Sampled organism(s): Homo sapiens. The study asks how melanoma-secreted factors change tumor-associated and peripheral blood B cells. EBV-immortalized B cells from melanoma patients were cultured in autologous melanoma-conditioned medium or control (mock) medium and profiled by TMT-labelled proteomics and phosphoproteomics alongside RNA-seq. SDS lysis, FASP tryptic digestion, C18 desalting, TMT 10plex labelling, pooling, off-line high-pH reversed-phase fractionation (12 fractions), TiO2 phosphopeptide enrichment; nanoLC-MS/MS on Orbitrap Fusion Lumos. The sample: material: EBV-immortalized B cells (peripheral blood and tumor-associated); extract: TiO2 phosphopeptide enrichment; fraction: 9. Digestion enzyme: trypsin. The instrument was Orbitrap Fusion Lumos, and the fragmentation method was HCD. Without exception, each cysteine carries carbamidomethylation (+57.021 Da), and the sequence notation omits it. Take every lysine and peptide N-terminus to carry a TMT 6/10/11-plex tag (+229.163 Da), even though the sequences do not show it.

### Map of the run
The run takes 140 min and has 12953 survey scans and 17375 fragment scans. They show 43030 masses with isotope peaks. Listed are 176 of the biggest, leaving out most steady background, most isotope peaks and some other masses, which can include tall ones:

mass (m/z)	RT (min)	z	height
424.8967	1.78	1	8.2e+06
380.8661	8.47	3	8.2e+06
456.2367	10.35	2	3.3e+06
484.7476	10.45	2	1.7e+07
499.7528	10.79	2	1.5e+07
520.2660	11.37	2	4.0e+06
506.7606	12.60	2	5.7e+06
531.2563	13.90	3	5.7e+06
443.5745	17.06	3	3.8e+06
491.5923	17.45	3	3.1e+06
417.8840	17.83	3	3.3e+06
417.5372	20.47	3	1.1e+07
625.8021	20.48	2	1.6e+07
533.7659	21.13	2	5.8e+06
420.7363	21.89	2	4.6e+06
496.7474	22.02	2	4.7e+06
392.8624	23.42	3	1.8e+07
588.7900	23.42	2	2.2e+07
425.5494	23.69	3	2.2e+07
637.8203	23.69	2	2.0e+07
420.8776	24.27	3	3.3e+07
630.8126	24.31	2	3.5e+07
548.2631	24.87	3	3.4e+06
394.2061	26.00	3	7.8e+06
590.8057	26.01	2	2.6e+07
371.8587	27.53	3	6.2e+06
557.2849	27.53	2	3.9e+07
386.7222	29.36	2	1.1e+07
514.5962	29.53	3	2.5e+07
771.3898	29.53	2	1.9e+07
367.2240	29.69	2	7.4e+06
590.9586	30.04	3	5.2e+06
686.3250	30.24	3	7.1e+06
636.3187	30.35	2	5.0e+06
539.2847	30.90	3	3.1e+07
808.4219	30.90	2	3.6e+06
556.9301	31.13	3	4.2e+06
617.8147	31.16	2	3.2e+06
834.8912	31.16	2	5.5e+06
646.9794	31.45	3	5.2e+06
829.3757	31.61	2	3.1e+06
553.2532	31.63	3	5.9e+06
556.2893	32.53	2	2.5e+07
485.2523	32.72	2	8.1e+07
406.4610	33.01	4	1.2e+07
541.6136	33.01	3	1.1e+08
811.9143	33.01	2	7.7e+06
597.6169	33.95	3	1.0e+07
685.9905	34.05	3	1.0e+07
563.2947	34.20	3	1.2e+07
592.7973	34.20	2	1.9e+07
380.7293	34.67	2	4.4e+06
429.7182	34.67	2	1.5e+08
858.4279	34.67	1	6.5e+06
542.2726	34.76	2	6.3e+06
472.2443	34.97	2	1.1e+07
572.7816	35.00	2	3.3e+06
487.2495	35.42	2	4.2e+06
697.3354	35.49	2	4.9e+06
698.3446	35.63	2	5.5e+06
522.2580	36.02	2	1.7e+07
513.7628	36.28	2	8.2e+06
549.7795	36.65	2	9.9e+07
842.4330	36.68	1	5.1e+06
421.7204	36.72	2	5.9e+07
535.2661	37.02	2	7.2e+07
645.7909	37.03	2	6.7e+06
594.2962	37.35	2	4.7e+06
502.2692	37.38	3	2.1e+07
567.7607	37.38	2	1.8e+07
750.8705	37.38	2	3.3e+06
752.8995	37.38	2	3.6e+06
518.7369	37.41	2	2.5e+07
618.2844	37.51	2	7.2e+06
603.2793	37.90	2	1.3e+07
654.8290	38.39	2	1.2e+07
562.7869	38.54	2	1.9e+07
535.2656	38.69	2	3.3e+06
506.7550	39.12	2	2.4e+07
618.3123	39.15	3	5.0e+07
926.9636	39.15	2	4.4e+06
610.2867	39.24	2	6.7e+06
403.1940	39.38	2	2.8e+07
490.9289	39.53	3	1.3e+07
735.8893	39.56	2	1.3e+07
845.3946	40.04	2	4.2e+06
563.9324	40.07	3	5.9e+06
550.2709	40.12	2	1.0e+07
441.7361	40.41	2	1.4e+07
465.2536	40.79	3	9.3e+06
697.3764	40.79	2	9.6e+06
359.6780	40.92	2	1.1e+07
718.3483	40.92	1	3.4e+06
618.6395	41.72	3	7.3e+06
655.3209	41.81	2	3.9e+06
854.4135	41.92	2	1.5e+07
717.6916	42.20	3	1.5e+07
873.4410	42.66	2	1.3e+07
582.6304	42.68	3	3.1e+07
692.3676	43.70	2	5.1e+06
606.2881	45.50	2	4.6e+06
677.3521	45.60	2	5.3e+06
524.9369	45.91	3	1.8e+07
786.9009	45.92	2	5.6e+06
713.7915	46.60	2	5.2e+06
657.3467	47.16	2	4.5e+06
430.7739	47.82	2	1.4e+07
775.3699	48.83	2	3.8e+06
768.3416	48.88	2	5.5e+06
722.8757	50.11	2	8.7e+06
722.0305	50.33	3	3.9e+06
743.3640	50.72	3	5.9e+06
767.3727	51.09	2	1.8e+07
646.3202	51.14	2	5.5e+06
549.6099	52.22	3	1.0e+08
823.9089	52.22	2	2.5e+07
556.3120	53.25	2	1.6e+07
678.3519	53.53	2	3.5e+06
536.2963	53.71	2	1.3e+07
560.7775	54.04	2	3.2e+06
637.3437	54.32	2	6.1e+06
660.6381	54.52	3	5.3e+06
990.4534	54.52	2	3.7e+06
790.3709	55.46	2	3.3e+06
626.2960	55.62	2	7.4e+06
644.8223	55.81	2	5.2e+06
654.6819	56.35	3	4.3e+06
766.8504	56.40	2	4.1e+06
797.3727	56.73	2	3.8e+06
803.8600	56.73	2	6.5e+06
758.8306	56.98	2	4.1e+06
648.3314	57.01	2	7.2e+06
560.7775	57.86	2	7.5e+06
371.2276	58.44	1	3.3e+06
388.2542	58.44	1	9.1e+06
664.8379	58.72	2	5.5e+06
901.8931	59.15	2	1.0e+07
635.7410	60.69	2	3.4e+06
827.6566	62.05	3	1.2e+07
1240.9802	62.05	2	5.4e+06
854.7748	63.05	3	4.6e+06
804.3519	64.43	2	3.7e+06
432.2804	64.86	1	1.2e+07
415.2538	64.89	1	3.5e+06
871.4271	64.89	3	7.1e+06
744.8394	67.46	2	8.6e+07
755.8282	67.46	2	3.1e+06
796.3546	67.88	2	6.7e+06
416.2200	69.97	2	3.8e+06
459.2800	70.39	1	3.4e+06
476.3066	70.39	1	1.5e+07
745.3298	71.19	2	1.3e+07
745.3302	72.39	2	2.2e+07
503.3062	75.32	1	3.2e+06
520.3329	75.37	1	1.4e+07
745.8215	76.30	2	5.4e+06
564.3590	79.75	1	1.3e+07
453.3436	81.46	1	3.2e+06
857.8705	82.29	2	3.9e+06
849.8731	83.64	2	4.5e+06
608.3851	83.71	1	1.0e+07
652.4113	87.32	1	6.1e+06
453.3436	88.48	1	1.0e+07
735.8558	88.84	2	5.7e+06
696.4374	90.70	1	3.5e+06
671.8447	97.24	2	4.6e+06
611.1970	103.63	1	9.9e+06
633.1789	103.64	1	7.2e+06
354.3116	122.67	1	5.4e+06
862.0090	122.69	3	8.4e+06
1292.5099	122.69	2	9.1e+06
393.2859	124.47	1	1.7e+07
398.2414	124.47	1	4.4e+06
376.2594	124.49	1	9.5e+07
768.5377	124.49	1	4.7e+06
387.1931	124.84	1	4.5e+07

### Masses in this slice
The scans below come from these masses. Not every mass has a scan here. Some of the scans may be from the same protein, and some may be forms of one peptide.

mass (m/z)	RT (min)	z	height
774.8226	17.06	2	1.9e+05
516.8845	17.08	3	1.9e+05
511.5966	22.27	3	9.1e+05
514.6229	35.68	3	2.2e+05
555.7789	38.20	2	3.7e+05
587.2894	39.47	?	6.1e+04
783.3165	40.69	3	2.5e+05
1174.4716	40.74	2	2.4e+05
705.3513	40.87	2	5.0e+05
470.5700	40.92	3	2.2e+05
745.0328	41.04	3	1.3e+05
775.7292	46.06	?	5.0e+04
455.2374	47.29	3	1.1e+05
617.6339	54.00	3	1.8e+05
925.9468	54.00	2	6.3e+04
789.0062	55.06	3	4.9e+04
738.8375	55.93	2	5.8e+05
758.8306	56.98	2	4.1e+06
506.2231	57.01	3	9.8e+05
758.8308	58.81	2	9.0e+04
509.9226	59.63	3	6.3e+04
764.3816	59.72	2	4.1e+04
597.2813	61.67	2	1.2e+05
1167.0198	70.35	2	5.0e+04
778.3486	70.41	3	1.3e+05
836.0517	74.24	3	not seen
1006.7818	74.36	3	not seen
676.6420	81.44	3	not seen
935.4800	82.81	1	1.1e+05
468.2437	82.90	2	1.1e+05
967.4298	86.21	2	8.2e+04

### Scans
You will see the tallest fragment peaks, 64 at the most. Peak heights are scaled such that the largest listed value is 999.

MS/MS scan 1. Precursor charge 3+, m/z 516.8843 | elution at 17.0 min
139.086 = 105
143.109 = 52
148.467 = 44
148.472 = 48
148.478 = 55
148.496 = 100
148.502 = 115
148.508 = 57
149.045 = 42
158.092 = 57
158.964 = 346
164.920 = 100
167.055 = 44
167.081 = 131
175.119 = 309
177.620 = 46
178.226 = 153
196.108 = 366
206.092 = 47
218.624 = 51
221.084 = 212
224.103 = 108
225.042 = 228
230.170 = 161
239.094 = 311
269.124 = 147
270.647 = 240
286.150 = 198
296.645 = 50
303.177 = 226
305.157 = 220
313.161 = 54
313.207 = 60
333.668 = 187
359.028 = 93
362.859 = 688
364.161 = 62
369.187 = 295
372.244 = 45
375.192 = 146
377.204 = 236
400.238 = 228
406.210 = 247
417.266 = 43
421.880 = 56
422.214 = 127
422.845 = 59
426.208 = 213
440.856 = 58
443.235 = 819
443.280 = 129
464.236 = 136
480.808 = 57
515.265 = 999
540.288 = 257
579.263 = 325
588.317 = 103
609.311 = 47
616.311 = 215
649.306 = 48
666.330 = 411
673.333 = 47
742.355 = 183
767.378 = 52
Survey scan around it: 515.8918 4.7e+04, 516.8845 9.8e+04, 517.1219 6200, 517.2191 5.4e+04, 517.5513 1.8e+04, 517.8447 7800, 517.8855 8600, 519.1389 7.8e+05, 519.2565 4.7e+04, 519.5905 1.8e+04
Fragment matches:
ion	m/z
y(1) +R	175.119
y(5)	609.311
y(5)^2	305.157
y(6) +G	666.330
y(6)^2	333.668
y(7) +T	767.378
y(1)-NH3	158.092
y(5)-NH3^2	296.645
y(6)-NH3	649.306
tag ion	230.170
Shortlist: {"AS[+79.9663]AY[+79.9663]TGM[+15.9949]LSSR": "85%"}

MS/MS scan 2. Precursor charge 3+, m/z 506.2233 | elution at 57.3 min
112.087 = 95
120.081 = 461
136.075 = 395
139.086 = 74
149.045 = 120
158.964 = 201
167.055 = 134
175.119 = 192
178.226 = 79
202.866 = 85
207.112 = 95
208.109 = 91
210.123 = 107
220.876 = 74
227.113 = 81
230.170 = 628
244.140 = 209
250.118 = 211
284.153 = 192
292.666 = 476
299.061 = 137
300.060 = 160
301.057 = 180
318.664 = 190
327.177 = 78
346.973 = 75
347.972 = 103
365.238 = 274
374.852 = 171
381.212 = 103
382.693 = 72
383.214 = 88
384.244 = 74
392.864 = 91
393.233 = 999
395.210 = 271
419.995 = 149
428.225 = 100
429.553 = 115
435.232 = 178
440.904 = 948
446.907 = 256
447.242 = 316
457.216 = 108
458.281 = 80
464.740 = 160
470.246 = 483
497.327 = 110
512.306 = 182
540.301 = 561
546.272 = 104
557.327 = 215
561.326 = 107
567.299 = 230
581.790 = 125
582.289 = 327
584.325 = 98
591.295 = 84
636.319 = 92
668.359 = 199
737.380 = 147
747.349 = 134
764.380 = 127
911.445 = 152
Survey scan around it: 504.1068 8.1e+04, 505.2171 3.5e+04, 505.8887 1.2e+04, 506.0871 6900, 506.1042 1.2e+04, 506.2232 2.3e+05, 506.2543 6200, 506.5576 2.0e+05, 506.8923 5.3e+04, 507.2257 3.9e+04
Fragment matches:
ion	m/z
y(1) +R	175.119
b(1) +Y	393.233
b(2) +F	540.301
b(3) +Q	668.359
y(2)-H3PO4	244.140
y(5)-H3PO4	584.325
y(5)-H3PO4^2	292.666
b(4)-H3PO4	737.380
a(1)	365.238
a(2)	512.306
imm R-NH3	112.087
imm F	120.081
imm Y	136.075
tag ion	230.170
Shortlist: {"YFQS[+79.9663]PSRS[+79.9663]R": "85%", "YFQS[+79.9663]PS[+79.9663]RSR": "15%"}
Positional isomers that this scan does not fully resolve.

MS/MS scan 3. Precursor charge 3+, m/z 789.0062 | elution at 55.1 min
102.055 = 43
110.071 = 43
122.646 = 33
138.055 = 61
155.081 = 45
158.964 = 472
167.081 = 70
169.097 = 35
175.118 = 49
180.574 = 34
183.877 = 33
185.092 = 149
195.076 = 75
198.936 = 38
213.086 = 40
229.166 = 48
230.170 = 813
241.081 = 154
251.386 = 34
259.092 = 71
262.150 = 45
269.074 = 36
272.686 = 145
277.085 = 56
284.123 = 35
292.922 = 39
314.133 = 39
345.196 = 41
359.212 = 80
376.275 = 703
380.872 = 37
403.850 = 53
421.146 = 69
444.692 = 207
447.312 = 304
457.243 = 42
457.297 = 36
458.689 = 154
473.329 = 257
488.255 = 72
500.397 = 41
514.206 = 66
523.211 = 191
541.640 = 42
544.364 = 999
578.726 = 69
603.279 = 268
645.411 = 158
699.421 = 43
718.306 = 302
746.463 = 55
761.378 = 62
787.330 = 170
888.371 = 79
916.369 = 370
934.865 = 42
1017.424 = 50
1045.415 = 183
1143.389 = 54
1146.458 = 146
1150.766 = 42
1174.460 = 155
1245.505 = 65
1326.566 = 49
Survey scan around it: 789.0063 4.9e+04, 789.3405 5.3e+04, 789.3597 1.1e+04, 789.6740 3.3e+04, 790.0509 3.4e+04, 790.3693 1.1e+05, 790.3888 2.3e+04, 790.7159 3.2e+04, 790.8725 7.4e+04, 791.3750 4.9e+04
Fragment matches:
ion	m/z
y(1) +R	175.118
y(13)	1245.505
b(1) +E	359.212
imm E	102.055
tag ion	230.170
Shortlist: {"EGS[+79.9663]RPARGGEGEGEGPDGGER": "40%"}

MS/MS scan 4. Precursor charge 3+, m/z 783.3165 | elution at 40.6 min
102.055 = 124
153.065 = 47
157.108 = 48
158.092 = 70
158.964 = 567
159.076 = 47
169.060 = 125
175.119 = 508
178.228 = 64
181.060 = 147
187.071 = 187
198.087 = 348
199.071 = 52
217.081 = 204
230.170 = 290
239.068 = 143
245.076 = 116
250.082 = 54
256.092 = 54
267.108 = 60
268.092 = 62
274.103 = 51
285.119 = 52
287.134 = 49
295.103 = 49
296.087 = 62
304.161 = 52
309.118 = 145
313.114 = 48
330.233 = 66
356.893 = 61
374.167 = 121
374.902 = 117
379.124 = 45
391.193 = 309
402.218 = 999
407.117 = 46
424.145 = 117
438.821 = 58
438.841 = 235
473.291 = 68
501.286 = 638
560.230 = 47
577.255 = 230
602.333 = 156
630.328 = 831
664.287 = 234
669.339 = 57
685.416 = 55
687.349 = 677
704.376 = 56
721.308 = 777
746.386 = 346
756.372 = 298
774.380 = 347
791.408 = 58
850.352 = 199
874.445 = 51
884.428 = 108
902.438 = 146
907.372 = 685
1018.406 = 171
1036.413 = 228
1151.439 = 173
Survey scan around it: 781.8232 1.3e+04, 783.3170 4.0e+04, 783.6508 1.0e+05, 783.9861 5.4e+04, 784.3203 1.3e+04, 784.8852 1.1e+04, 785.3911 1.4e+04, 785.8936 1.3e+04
Fragment matches:
ion	m/z
y(1) +R	175.119
y(2) +E	304.161
y(3) +S	391.193
y(5) +GE	577.255
y(6) +S	664.287
y(7) +G	721.308
y(8) +E	850.352
y(9) +G	907.372
y(10) +E	1036.413
y(11) +D	1151.439
b(2) +GD	402.218
b(3) +V	501.286
b(4) +E	630.328
b(5) +G	687.349
b(6) +S	774.380
b(7) +Q	902.438
y(1)-H2O	157.108
y(1)-NH3	158.092
y(2)-NH3	287.134
y(3)-NH3	374.167
y(5)-NH3	560.230
y(10)-H2O	1018.406
b(5)-H2O	669.339
b(6)-H2O	756.372
b(7)-H2O	884.428
a(3)	473.291
a(4)	602.333
a(6)	746.386
a(7)	874.445
int(EG-CO)	159.076
int(EG-H2O)	169.060
int(EG)	187.071
int(ES-H2O)	199.071
int(ES)	217.081
int(DE)	245.076
int(EGS-H2O)	256.092
int(EGS)	274.103
imm E	102.055
tag ion	230.170
Shortlist: {"GDVEGSQS[+79.9663]QDEGEGSGESER": "99%"}

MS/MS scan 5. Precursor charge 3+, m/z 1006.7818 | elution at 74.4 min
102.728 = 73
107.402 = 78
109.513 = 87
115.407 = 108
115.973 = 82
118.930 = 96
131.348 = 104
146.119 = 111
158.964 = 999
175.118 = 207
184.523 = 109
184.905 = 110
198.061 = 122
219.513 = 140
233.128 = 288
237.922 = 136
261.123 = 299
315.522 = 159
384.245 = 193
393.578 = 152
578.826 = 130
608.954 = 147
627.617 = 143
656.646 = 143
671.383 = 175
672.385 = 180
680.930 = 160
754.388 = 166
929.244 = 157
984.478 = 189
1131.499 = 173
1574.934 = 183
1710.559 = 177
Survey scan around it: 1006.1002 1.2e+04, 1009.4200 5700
Fragment matches:
ion	m/z
y(1) +R	175.118
y(6)	671.383
b(2) +GP	384.245
b(6)	754.388
b(8) +ET	984.478
b(9) +M[+15.9949]	1131.499
Shortlist: {"GPPEGSETM[+15.9949]PYIDESPTM[+15.9949]S[+79.9663]PQLSAR": "50%", "GPPEGSETM[+15.9949]PYIDES[+79.9663]PTM[+15.9949]SPQLSAR": "30%", "GPPEGSETM[+15.9949]PYIDESPT[+79.9663]M[+15.9949]SPQLSAR": "5%"}
Positional isomers that this scan does not fully resolve.

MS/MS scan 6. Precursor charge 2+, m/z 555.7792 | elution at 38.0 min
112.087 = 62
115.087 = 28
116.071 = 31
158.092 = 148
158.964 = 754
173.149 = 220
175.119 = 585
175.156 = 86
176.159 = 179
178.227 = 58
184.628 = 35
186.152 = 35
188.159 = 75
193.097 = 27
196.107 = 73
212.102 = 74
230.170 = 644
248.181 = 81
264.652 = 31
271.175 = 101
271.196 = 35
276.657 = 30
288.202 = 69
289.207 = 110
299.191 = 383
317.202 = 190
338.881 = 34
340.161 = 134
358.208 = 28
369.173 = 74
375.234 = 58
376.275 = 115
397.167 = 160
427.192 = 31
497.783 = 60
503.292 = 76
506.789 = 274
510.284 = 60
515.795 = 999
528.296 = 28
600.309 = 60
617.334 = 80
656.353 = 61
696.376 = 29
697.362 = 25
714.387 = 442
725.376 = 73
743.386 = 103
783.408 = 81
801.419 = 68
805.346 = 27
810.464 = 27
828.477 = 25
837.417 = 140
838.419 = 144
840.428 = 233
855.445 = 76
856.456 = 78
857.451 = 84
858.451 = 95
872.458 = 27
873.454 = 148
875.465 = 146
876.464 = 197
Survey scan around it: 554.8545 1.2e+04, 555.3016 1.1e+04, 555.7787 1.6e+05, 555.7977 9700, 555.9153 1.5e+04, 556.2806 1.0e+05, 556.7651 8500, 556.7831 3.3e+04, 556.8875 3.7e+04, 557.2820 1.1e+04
Fragment matches:
ion	m/z
y(1) +R	175.119
y(2) +L	288.202
y(3) +S	375.234
y(4) +Q	503.292
y(5) +N	617.334
y(6) +P	714.387
b(1) +S[+79.9663]	397.167
y(1)-NH3	158.092
y(2)-NH3	271.175
y(3)-NH3	358.208
y(5)-NH3	600.309
y(6)-H2O	696.376
y(6)-NH3	697.362
b(3)-H3PO4	510.284
b(5)-H3PO4	725.376
b(5)-H2O	805.346
a(1)	369.173
parent-H3PO4^2	506.789
int(PNQ)	340.161
int(PNQS)	427.192
imm R-NH3	112.087
tag ion	230.170
Shortlist: {"S[+79.9663]PNQSLR": "99%"}

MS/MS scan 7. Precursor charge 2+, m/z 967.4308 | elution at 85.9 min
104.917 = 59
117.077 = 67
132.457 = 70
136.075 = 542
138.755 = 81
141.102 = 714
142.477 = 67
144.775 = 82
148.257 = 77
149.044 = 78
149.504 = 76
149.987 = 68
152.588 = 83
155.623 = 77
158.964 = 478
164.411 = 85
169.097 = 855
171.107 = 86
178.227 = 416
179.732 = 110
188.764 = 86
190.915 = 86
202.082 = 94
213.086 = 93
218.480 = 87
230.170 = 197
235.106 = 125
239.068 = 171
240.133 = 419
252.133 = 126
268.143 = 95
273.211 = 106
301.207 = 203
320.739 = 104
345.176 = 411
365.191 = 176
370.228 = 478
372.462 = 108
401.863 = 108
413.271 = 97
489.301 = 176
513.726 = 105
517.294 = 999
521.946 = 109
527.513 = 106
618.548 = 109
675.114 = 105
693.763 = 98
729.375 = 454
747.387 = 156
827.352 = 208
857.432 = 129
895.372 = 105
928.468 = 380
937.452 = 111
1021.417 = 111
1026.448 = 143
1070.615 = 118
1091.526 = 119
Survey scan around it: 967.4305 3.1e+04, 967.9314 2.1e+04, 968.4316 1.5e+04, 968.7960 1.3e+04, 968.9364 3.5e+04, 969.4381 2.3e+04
Fragment matches:
ion	m/z
y(4)	345.176
b(1) +A	301.207
b(5)	827.352
b(7) +QA	1026.448
b(2)-H3PO4	370.228
b(3)-H3PO4	517.294
b(5)-H3PO4	729.375
b(6)-H3PO4	857.432
b(7)-H3PO4	928.468
b(8)-H3PO4	1091.526
a(1)	273.211
int(PAA)	240.133
imm Y	136.075
tag ion	230.170
Shortlist: {"AS[+79.9663]FPDQAYANSQPAAS": "99%"}

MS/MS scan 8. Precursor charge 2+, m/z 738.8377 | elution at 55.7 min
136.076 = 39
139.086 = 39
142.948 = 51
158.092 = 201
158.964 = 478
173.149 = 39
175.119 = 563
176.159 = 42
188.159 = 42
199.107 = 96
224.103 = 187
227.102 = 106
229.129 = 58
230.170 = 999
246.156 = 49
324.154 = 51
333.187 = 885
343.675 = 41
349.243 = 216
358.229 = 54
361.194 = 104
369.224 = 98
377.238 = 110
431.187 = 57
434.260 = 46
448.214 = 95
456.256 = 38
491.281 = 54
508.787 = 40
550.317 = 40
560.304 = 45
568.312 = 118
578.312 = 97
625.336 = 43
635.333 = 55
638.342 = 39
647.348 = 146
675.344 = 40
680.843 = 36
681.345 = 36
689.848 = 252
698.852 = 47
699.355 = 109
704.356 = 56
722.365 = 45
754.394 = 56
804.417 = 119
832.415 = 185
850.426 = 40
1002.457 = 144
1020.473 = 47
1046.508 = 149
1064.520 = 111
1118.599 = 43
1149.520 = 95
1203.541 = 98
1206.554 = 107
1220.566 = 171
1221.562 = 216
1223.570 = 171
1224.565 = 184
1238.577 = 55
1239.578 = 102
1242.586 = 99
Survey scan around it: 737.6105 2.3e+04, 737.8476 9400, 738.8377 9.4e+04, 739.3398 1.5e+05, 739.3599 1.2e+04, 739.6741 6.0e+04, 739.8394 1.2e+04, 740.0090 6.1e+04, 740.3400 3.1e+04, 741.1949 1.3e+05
Fragment matches:
ion	m/z
y(1) +R	175.119
y(2) +A	246.156
y(3) +S	333.187
y(4) +D	448.214
y(6) +QV	675.344
b(1) +F	377.238
b(2) +G	434.260
b(3) +G	491.281
b(4) +S	578.312
b(5) +G	635.333
y(1)-NH3	158.092
y(2)-NH3	229.129
y(4)-NH3	431.187
y(11)-H3PO4	1002.457
b(4)-H2O	560.304
b(6)-H3PO4	704.356
b(7)-H3PO4	832.415
b(9)-H3PO4	1046.508
a(1)	349.243
a(4)	550.317
parent-H3PO4^2	689.848
tag ion	230.170
Shortlist: {"FGGSGS[+79.9663]QVDSAR": "98%"}

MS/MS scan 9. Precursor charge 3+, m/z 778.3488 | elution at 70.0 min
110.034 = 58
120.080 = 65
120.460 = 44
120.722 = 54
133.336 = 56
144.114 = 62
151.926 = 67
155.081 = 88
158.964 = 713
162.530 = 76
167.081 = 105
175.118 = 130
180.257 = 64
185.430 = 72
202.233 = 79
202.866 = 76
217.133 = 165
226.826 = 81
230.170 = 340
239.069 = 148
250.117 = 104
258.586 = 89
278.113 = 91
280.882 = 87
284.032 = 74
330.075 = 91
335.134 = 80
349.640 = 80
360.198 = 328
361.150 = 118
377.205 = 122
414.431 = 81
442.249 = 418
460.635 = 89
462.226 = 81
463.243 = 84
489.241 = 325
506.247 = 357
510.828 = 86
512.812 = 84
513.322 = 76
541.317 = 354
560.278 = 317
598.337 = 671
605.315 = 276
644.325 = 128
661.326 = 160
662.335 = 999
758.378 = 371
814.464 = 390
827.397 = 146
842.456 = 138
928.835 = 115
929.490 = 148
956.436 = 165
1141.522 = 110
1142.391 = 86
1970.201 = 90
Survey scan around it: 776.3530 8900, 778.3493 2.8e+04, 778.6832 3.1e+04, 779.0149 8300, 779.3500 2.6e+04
Fragment matches:
ion	m/z
y(1) +R	175.118
y(3) +NA	360.198
y(4) +E	489.241
y(5) +A	560.278
y(6) +T	661.326
y(7) +P	758.378
b(1) +M[+15.9949]	377.205
b(2) +E	506.247
b(3) +V	605.315
b(4) +G	662.335
y(8)-H3PO4	827.397
y(9)-H3PO4	956.436
y(11)-H3PO4	1141.522
b(2)-CH4SO	442.249
b(3)-CH4SO	541.317
b(4)-CH4SO	598.337
b(4)-H2O	644.325
b(6)-CH4SO	842.456
b(7)-CH4SO	929.490
imm F	120.080
tag ion	230.170
Shortlist: {"M[+15.9949]EVGPFSTGQES[+79.9663]PTAENAR": "99%"}

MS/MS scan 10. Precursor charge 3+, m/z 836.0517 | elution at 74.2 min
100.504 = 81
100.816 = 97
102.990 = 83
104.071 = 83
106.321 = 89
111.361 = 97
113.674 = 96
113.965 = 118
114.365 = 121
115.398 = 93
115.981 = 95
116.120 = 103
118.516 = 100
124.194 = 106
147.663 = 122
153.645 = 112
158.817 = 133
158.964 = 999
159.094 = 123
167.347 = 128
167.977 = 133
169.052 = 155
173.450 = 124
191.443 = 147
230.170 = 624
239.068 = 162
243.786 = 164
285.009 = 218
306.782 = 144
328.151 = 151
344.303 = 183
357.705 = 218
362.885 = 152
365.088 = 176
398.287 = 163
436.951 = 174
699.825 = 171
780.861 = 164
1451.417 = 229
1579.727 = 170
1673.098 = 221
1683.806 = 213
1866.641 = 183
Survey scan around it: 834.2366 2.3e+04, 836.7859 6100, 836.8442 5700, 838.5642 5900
Fragment matches: no ion series assigned
Shortlist: unidentified

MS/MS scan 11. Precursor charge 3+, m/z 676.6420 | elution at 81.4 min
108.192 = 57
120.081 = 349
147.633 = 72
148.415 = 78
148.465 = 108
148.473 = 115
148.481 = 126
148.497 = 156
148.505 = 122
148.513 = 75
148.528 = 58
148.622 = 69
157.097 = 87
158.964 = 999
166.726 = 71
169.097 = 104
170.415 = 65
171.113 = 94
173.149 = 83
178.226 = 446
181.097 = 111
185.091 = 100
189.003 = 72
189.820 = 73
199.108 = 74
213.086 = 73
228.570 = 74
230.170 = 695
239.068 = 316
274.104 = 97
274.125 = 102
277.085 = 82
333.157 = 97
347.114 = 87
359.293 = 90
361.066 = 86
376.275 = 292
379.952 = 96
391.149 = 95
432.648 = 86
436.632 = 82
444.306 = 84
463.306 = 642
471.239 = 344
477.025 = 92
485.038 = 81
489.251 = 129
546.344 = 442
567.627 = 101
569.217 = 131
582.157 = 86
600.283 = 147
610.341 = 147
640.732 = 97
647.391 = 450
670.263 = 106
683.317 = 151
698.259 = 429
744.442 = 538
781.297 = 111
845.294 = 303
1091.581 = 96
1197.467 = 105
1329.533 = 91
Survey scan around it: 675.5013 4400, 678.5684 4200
Fragment matches:
ion	m/z
y(1) +K	376.275
y(2) +S	463.306
y(3) +M[+15.9949]	610.341
b(3) +S[+79.9663]GD	569.217
b(4) +E	698.259
b(5) +M[+15.9949]	845.294
y(3)-CH4SO	546.344
y(4)-CH4SO	647.391
y(5)-CH4SO	744.442
b(3)-H3PO4	471.239
b(4)-H3PO4	600.283
b(5)-CH4SO	781.297
a(4)	670.263
imm F	120.081
tag ion	230.170
Shortlist: {"S[+79.9663]GDEM[+15.9949]IFDPTM[+15.9949]SK": "99%"}

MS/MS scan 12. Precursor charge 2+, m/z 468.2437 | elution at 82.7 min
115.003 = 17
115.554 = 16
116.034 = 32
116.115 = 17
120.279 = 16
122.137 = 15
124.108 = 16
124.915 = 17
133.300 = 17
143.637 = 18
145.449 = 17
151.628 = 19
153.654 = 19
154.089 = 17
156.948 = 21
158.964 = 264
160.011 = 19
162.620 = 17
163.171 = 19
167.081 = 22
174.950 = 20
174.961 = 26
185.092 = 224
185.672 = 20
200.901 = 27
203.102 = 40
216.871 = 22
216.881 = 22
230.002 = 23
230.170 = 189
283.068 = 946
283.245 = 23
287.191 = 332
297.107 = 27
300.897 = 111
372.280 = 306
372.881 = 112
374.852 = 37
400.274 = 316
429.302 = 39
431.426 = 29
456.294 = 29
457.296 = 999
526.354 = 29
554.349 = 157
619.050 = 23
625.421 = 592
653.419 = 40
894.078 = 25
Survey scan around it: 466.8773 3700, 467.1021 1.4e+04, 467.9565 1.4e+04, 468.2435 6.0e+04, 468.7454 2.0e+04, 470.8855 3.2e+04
Fragment matches:
ion	m/z
y(2) +PS[+79.9663]	283.068
b(1) +G	287.191
b(2) +L	400.274
b(3) +G	457.296
b(4) +P	554.349
b(5) +V	653.419
y(2)-H3PO4	185.092
a(2)	372.280
a(3)	429.302
a(4)	526.354
a(5)	625.421
tag ion	230.170
Shortlist: {"GLGPVPS[+79.9663]": "95%"}

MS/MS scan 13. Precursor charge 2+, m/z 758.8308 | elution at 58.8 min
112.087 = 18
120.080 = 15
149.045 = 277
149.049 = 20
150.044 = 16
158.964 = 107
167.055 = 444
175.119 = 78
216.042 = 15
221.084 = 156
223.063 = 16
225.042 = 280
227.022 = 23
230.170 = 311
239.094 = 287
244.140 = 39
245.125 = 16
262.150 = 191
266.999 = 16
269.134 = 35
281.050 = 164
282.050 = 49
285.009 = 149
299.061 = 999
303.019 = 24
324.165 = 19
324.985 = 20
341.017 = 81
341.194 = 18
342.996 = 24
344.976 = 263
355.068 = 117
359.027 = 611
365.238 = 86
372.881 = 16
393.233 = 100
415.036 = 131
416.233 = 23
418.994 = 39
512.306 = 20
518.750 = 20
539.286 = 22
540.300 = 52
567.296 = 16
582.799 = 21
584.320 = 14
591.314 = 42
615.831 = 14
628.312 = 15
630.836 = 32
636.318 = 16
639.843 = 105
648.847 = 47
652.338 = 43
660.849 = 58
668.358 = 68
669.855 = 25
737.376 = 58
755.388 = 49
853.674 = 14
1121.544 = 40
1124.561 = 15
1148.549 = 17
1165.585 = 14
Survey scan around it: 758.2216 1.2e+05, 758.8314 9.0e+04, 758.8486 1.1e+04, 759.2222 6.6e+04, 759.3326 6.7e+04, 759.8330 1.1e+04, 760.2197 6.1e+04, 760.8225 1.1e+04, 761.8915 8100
The same neutral mass as scan 2, at another charge. A modification may sit on another residue here, which would move the fragments between the two sites. Recurring here: scan 2's b(1), b(2), b(3) and y(1).
Fragment matches:
ion	m/z
y(1) +R	175.119
y(2) +S	262.150
b(1) +Y	393.233
b(2) +F	540.300
b(3) +Q	668.358
y(2)-H2O	244.140
y(2)-NH3	245.125
y(5)-H3PO4	584.320
b(4)-H3PO4	737.376
a(1)	365.238
a(2)	512.306
imm R-NH3	112.087
imm F	120.080
tag ion	230.170
Shortlist: {"YFQS[+79.9663]PS[+79.9663]RSR": "50%", "YFQS[+79.9663]PSRS[+79.9663]R": "20%", "YFQSPS[+79.9663]RS[+79.9663]R": "15%"}
Positional isomers that this scan does not fully resolve.

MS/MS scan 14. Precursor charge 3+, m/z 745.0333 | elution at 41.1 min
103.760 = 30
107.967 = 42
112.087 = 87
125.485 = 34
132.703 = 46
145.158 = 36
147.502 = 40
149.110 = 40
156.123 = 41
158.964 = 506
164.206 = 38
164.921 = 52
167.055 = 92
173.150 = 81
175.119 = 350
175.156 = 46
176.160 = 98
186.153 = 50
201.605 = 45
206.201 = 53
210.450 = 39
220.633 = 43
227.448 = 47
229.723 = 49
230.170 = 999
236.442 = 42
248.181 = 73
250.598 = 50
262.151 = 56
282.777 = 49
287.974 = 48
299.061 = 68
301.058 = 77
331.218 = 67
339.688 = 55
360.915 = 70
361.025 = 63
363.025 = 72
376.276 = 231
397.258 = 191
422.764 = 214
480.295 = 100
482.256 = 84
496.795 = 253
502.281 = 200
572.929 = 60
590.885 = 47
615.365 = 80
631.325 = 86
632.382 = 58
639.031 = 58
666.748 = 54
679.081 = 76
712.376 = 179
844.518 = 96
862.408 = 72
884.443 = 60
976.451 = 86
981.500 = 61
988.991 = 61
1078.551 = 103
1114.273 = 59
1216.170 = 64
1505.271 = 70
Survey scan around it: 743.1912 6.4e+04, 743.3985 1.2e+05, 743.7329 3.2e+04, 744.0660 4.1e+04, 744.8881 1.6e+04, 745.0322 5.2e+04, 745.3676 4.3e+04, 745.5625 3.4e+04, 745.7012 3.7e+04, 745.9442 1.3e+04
Fragment matches:
ion	m/z
y(1) +R	175.119
b(1) +T	331.218
b(3) +GN	502.281
b(4) +E	631.325
b(7) +SGS	862.408
b(8) +N	976.451
y(6)-H3PO4	844.518
y(6)-H3PO4^2	422.764
parent-H3PO4^3	712.376
imm R-NH3	112.087
tag ion	230.170
Shortlist: {"TGNESGSNLSDS[+79.9663]GSVKR": "50%", "TGNESGSNLSDSGS[+79.9663]VKR": "35%"}
Positional isomers that this scan does not fully resolve.

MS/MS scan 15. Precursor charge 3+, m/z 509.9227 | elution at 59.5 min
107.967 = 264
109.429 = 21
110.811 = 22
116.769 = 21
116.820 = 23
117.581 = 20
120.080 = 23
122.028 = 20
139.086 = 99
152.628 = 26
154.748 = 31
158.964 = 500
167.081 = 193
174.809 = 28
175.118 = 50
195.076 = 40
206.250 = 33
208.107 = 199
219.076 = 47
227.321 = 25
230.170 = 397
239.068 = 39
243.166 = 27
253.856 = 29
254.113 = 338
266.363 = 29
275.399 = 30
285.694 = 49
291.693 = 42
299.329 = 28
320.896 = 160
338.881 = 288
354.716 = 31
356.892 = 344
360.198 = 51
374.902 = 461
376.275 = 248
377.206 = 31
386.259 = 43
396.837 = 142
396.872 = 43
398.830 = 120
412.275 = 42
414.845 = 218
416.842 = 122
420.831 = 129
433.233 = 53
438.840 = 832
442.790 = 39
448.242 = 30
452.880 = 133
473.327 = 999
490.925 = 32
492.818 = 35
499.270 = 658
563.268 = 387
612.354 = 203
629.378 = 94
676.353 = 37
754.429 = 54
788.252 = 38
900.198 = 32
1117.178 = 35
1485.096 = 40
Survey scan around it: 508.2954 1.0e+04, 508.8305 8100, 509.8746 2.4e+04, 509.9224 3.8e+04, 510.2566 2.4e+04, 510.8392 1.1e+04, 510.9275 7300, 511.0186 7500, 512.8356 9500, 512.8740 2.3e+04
Fragment matches:
ion	m/z
y(1) +K	376.275
y(2) +P	473.327
y(3)^2 +P	285.694
b(1) +M[+15.9949]	377.206
b(2) +A	448.242
b(3) +D	563.268
b(4) +L	676.353
y(5)-H3PO4	754.429
b(3)-CH4SO	499.270
b(4)-CH4SO	612.354
tag ion	230.170
Shortlist: {"M[+15.9949]ADLDS[+79.9663]PPK": "99%"}

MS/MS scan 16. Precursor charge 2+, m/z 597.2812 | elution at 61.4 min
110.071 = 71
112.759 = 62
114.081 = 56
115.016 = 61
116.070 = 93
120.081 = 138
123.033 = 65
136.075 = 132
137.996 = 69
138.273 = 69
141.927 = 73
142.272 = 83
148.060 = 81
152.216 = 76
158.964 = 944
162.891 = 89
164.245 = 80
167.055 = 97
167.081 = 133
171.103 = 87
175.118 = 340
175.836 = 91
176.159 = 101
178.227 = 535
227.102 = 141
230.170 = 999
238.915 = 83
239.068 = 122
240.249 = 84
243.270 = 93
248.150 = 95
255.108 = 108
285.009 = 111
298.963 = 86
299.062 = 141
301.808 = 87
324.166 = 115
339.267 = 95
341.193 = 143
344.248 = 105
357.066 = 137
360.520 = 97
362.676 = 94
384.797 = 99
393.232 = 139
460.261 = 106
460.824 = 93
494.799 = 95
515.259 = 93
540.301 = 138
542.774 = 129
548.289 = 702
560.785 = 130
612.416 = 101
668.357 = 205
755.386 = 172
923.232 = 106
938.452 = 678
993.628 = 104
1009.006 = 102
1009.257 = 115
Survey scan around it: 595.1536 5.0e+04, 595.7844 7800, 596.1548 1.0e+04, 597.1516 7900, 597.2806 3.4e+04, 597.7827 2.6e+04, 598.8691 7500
Compared with scan 2, the neutral mass is about 323.10 Da lighter. Shared peaks include scan 2's b(1), b(2), b(3) and y(1).
Fragment matches:
ion	m/z
y(1) +R	175.118
b(1) +Y	393.232
b(2) +F	540.301
b(3) +Q	668.357
b(4) +S	755.386
y(3)-H3PO4	341.193
parent-H3PO4^2	548.289
imm F	120.081
imm Y	136.075
tag ion	230.170
Shortlist: {"YFQSPS[+79.9663]R": "95%"}

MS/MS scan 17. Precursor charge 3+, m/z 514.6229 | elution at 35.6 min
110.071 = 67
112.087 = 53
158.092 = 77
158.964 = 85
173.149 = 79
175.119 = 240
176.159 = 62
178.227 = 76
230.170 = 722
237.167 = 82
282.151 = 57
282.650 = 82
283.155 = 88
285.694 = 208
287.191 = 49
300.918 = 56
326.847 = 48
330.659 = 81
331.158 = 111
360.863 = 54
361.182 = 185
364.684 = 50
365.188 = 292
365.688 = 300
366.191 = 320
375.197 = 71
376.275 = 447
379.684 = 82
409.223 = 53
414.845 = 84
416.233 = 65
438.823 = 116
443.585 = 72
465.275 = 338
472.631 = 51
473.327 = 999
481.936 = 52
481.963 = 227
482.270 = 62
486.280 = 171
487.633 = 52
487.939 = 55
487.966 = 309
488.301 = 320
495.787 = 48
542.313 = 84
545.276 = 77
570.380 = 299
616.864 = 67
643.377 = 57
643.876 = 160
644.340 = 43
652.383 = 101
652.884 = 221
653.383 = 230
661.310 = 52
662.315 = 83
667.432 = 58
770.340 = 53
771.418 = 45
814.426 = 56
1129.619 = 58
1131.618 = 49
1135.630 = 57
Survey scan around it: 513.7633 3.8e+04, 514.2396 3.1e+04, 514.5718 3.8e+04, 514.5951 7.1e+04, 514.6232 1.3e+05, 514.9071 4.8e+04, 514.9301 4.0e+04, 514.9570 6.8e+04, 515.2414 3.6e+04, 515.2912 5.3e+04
Fragment matches:
ion	m/z
y(1) +K	376.275
y(2) +P	473.327
y(2)^2	237.167
b(1) +G	287.191
b(2) +E	416.233
b(3) +E	545.276
b(5)-H3PO4^2	486.280
parent-H3PO4^3	481.963
tag ion	230.170
Shortlist: {"GEEKS[+79.9663]PK": "65%", "GEES[+79.9663]KPK": "30%"}
Different peptides fit this precursor.

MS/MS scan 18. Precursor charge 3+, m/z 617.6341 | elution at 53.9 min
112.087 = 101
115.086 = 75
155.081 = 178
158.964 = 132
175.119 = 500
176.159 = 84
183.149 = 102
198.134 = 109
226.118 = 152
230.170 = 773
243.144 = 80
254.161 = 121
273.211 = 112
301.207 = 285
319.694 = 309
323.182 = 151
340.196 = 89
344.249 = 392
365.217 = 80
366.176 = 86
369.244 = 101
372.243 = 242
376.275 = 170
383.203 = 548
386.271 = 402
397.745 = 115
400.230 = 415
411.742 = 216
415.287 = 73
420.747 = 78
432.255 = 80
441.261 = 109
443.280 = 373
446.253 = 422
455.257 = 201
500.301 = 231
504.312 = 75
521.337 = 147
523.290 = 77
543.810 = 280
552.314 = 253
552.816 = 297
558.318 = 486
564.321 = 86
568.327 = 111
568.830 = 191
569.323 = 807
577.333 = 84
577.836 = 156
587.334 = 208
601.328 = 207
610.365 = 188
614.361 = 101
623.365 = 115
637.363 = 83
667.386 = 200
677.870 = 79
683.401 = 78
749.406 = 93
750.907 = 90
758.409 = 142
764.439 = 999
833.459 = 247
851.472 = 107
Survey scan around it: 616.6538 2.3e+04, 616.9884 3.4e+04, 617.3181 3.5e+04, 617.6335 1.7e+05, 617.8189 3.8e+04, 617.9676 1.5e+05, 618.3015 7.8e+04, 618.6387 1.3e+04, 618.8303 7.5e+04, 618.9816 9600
Fragment matches:
ion	m/z
y(1) +R	175.119
y(4) +PGA	400.230
y(6) +PL	610.365
y(7) +G	667.386
y(8) +P	764.439
b(1) +A	301.207
b(2) +A	372.243
b(3) +A	443.280
b(4) +G	500.301
y(4)-NH3	383.203
y(9)-H3PO4	833.459
y(11)-H3PO4^2	543.810
b(5)-H3PO4	569.323
b(7)-H3PO4^2	411.742
a(1)	273.211
a(2)	344.249
a(3)	415.287
int(PG)	155.081
int(PGA)	226.118
int(PR)	254.161
int(PGPL)	365.217
imm R-NH3	112.087
tag ion	230.170
Shortlist: {"AAAGS[+79.9663]PRS[+79.9663]PGPLPGAR": "99%"}

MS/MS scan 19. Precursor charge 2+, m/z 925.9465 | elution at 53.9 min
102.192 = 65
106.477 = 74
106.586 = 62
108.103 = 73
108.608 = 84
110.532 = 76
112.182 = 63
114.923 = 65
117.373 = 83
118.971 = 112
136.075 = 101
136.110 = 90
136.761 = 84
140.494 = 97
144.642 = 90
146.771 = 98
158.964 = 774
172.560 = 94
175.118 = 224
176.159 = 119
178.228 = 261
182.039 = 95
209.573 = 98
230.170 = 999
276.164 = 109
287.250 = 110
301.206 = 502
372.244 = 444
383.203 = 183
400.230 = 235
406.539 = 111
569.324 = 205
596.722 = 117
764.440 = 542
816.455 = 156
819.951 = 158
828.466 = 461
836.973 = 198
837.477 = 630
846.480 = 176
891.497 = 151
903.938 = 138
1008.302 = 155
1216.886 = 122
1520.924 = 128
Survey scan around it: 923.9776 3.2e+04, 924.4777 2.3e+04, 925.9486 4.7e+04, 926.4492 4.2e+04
The same neutral mass as scan 18, at another charge and at about the same time. The peaks in common include scan 18's b(1), b(2), y(1), y(4) and y(8).
Fragment matches:
ion	m/z
y(1) +R	175.118
y(4) +PGA	400.230
y(8)	764.440
b(1) +A	301.206
b(2) +A	372.244
y(4)-NH3	383.203
b(5)-H3PO4	569.324
tag ion	230.170
Shortlist: {"AAAGS[+79.9663]PRS[+79.9663]PGPLPGAR": "90%"}

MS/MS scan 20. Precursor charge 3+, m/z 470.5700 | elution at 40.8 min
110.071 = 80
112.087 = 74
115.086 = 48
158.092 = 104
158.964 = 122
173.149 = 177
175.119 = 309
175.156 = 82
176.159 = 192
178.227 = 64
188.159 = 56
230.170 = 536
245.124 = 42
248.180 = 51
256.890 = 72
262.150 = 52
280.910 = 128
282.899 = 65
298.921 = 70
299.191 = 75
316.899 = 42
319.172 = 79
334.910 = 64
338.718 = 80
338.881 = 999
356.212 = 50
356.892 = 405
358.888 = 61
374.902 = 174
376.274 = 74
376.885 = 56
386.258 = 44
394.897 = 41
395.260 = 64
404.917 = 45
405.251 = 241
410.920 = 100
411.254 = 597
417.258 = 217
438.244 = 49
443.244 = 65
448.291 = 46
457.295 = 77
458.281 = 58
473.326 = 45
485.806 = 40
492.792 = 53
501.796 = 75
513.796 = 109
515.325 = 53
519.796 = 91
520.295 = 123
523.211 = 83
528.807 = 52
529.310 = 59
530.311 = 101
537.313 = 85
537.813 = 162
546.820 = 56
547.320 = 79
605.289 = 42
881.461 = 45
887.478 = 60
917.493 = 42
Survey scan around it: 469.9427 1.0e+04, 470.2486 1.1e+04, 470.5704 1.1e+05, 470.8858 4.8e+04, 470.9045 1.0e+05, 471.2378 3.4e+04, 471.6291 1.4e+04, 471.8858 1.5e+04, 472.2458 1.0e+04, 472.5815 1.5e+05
Fragment matches:
ion	m/z
y(1) +R	175.119
y(2) +S	262.150
y(3) +G	319.172
y(4)^2 +K	338.718
y(5)^2 +I	395.260
y(1)-NH3	158.092
y(2)-NH3	245.124
y(5)-H2O^2	386.258
y(7)-H3PO4^2	458.281
b(2)-H3PO4	356.212
b(3)-H3PO4	523.211
imm R-NH3	112.087
tag ion	230.170
Shortlist: {"S[+79.9663]GS[+79.9663]IKGSR": "90%"}

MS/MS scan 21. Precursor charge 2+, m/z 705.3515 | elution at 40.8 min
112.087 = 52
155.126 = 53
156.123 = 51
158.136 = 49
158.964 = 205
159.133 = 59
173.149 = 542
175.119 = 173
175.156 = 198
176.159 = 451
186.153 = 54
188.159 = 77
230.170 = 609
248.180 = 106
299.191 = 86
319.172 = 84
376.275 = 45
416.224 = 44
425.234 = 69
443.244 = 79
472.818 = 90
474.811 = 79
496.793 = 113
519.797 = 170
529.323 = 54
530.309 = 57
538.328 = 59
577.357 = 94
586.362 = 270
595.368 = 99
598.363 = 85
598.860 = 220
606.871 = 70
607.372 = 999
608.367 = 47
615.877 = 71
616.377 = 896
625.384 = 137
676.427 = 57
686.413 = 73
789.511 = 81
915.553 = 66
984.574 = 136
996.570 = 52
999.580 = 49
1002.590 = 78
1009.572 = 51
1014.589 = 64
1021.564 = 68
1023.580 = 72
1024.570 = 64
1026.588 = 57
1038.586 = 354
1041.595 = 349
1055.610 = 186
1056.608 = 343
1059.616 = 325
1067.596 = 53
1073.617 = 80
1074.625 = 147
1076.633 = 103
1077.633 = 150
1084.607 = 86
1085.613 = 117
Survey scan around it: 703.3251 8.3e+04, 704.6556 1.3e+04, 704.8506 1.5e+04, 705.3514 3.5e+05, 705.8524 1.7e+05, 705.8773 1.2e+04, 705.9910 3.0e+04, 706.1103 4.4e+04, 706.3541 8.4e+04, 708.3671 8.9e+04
Fragment matches:
ion	m/z
y(1) +R	175.119
y(3) +GS	319.172
y(4) +K	676.427
y(5) +I	789.511
y(7)-H3PO4	915.553
imm R-NH3	112.087
tag ion	230.170
Shortlist: {"S[+79.9663]GS[+79.9663]IKGSR": "90%"}

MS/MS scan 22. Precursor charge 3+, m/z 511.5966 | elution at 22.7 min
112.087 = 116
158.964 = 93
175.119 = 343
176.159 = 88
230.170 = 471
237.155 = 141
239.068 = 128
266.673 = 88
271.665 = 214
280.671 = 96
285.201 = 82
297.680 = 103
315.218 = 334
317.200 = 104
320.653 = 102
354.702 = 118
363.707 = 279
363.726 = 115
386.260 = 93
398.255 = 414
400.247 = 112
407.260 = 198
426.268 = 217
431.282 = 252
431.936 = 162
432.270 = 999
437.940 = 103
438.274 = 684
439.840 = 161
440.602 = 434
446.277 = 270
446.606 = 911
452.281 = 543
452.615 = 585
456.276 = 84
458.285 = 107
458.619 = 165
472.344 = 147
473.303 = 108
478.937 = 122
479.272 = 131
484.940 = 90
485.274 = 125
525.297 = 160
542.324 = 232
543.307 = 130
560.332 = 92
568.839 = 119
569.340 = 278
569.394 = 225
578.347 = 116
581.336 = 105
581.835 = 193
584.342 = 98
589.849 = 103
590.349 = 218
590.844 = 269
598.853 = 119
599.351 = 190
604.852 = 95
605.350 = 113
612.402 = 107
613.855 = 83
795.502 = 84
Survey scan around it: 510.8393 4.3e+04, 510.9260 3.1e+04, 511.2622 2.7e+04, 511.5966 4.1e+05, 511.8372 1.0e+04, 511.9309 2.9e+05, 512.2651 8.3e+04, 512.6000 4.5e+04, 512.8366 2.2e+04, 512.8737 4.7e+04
Fragment matches:
ion	m/z
y(1) +R	175.119
y(3)^2 +PK	315.218
b(1) +S	317.200
b(2) +R	473.303
b(2)^2	237.155
b(3)^2 +S[+79.9663]	320.653
y(3)-NH3	612.402
y(5)-H3PO4	795.502
y(5)-H3PO4^2	398.255
b(2)-NH3	456.276
b(3)-H3PO4	542.324
b(3)-H3PO4^2	271.665
parent-H3PO4^3	478.937
imm R-NH3	112.087
tag ion	230.170
parent-H3PO4^3 isotope	479.272
Shortlist: {"SRS[+79.9663]PS[+79.9663]PKR": "99%"}

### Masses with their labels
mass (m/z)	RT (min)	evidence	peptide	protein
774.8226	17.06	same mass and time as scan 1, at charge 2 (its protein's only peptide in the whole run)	AS[+79.9663]AY[+79.9663]TGM[+15.9949]LSSR	PATJ (rests on one peptide)
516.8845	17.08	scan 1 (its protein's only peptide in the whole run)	AS[+79.9663]AY[+79.9663]TGM[+15.9949]LSSR	PATJ (rests on one peptide)
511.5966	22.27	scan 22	SRS[+79.9663]PS[+79.9663]PKR	SRSF7
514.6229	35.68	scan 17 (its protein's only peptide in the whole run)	GEEKS[+79.9663]PK (uncertain)	RSF1, if the peptide is right (rests on one peptide)
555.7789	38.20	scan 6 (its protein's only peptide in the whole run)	S[+79.9663]PNQSLR	RAD51AP1 (rests on one peptide)
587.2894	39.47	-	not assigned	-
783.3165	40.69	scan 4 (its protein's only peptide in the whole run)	GDVEGSQS[+79.9663]QDEGEGSGESER	SMC3 (rests on one peptide)
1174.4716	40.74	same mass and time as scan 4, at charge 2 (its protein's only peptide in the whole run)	GDVEGSQS[+79.9663]QDEGEGSGESER	SMC3 (rests on one peptide)
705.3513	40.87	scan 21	S[+79.9663]GS[+79.9663]IKGSR	SRSF7
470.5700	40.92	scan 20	S[+79.9663]GS[+79.9663]IKGSR	SRSF7
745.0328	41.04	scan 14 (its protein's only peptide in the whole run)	TGNESGSNLSDS[+79.9663]GSVKR (site uncertain)	CLIP2 (rests on one peptide)
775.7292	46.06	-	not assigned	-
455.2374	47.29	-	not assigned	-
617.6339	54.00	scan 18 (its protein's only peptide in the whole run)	AAAGS[+79.9663]PRS[+79.9663]PGPLPGAR	ISL2 (rests on one peptide)
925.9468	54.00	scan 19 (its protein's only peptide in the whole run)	AAAGS[+79.9663]PRS[+79.9663]PGPLPGAR	ISL2 (rests on one peptide)
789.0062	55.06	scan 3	EGS[+79.9663]RPARGGEGEGEGPDGGER (only a guess)	-
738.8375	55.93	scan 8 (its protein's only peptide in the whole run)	FGGSGS[+79.9663]QVDSAR	PSMD2 (rests on one peptide)
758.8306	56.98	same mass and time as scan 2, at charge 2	YFQS[+79.9663]PSRS[+79.9663]R (site uncertain)	SRSF7
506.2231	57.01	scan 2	YFQS[+79.9663]PSRS[+79.9663]R (site uncertain)	SRSF7
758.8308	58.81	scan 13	YFQS[+79.9663]PS[+79.9663]RSR (site uncertain)	SRSF7
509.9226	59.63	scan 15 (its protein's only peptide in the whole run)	M[+15.9949]ADLDS[+79.9663]PPK	COG4 (rests on one peptide)
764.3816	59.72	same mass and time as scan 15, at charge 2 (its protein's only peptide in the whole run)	M[+15.9949]ADLDS[+79.9663]PPK	COG4 (rests on one peptide)
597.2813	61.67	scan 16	YFQSPS[+79.9663]R	SRSF7
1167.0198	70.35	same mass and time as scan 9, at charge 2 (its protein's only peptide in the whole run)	M[+15.9949]EVGPFSTGQES[+79.9663]PTAENAR	LAS1L (rests on one peptide)
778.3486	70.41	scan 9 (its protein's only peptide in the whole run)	M[+15.9949]EVGPFSTGQES[+79.9663]PTAENAR	LAS1L (rests on one peptide)
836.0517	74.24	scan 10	not assigned	-
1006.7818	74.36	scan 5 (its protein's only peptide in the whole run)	GPPEGSETM[+15.9949]PYIDESPTM[+15.9949]S[+79.9663]PQLSAR (site uncertain)	ABR (rests on one peptide)
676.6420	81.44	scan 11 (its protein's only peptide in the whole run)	S[+79.9663]GDEM[+15.9949]IFDPTM[+15.9949]SK	EIF2S2 (rests on one peptide)
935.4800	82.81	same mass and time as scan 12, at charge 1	GLGPVPS[+79.9663]	SCRIB
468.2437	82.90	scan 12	GLGPVPS[+79.9663]	SCRIB
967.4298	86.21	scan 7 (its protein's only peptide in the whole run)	AS[+79.9663]FPDQAYANSQPAAS	SIT1 (rests on one peptide)

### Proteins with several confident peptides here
- Scans 2, 13, 16, 20, 21 and 22: 4 peptides of Serine/arginine-rich splicing factor 7 (SRSF7, Q16629). These scans cover residues 181-197 and 213-220 of its 238 residues.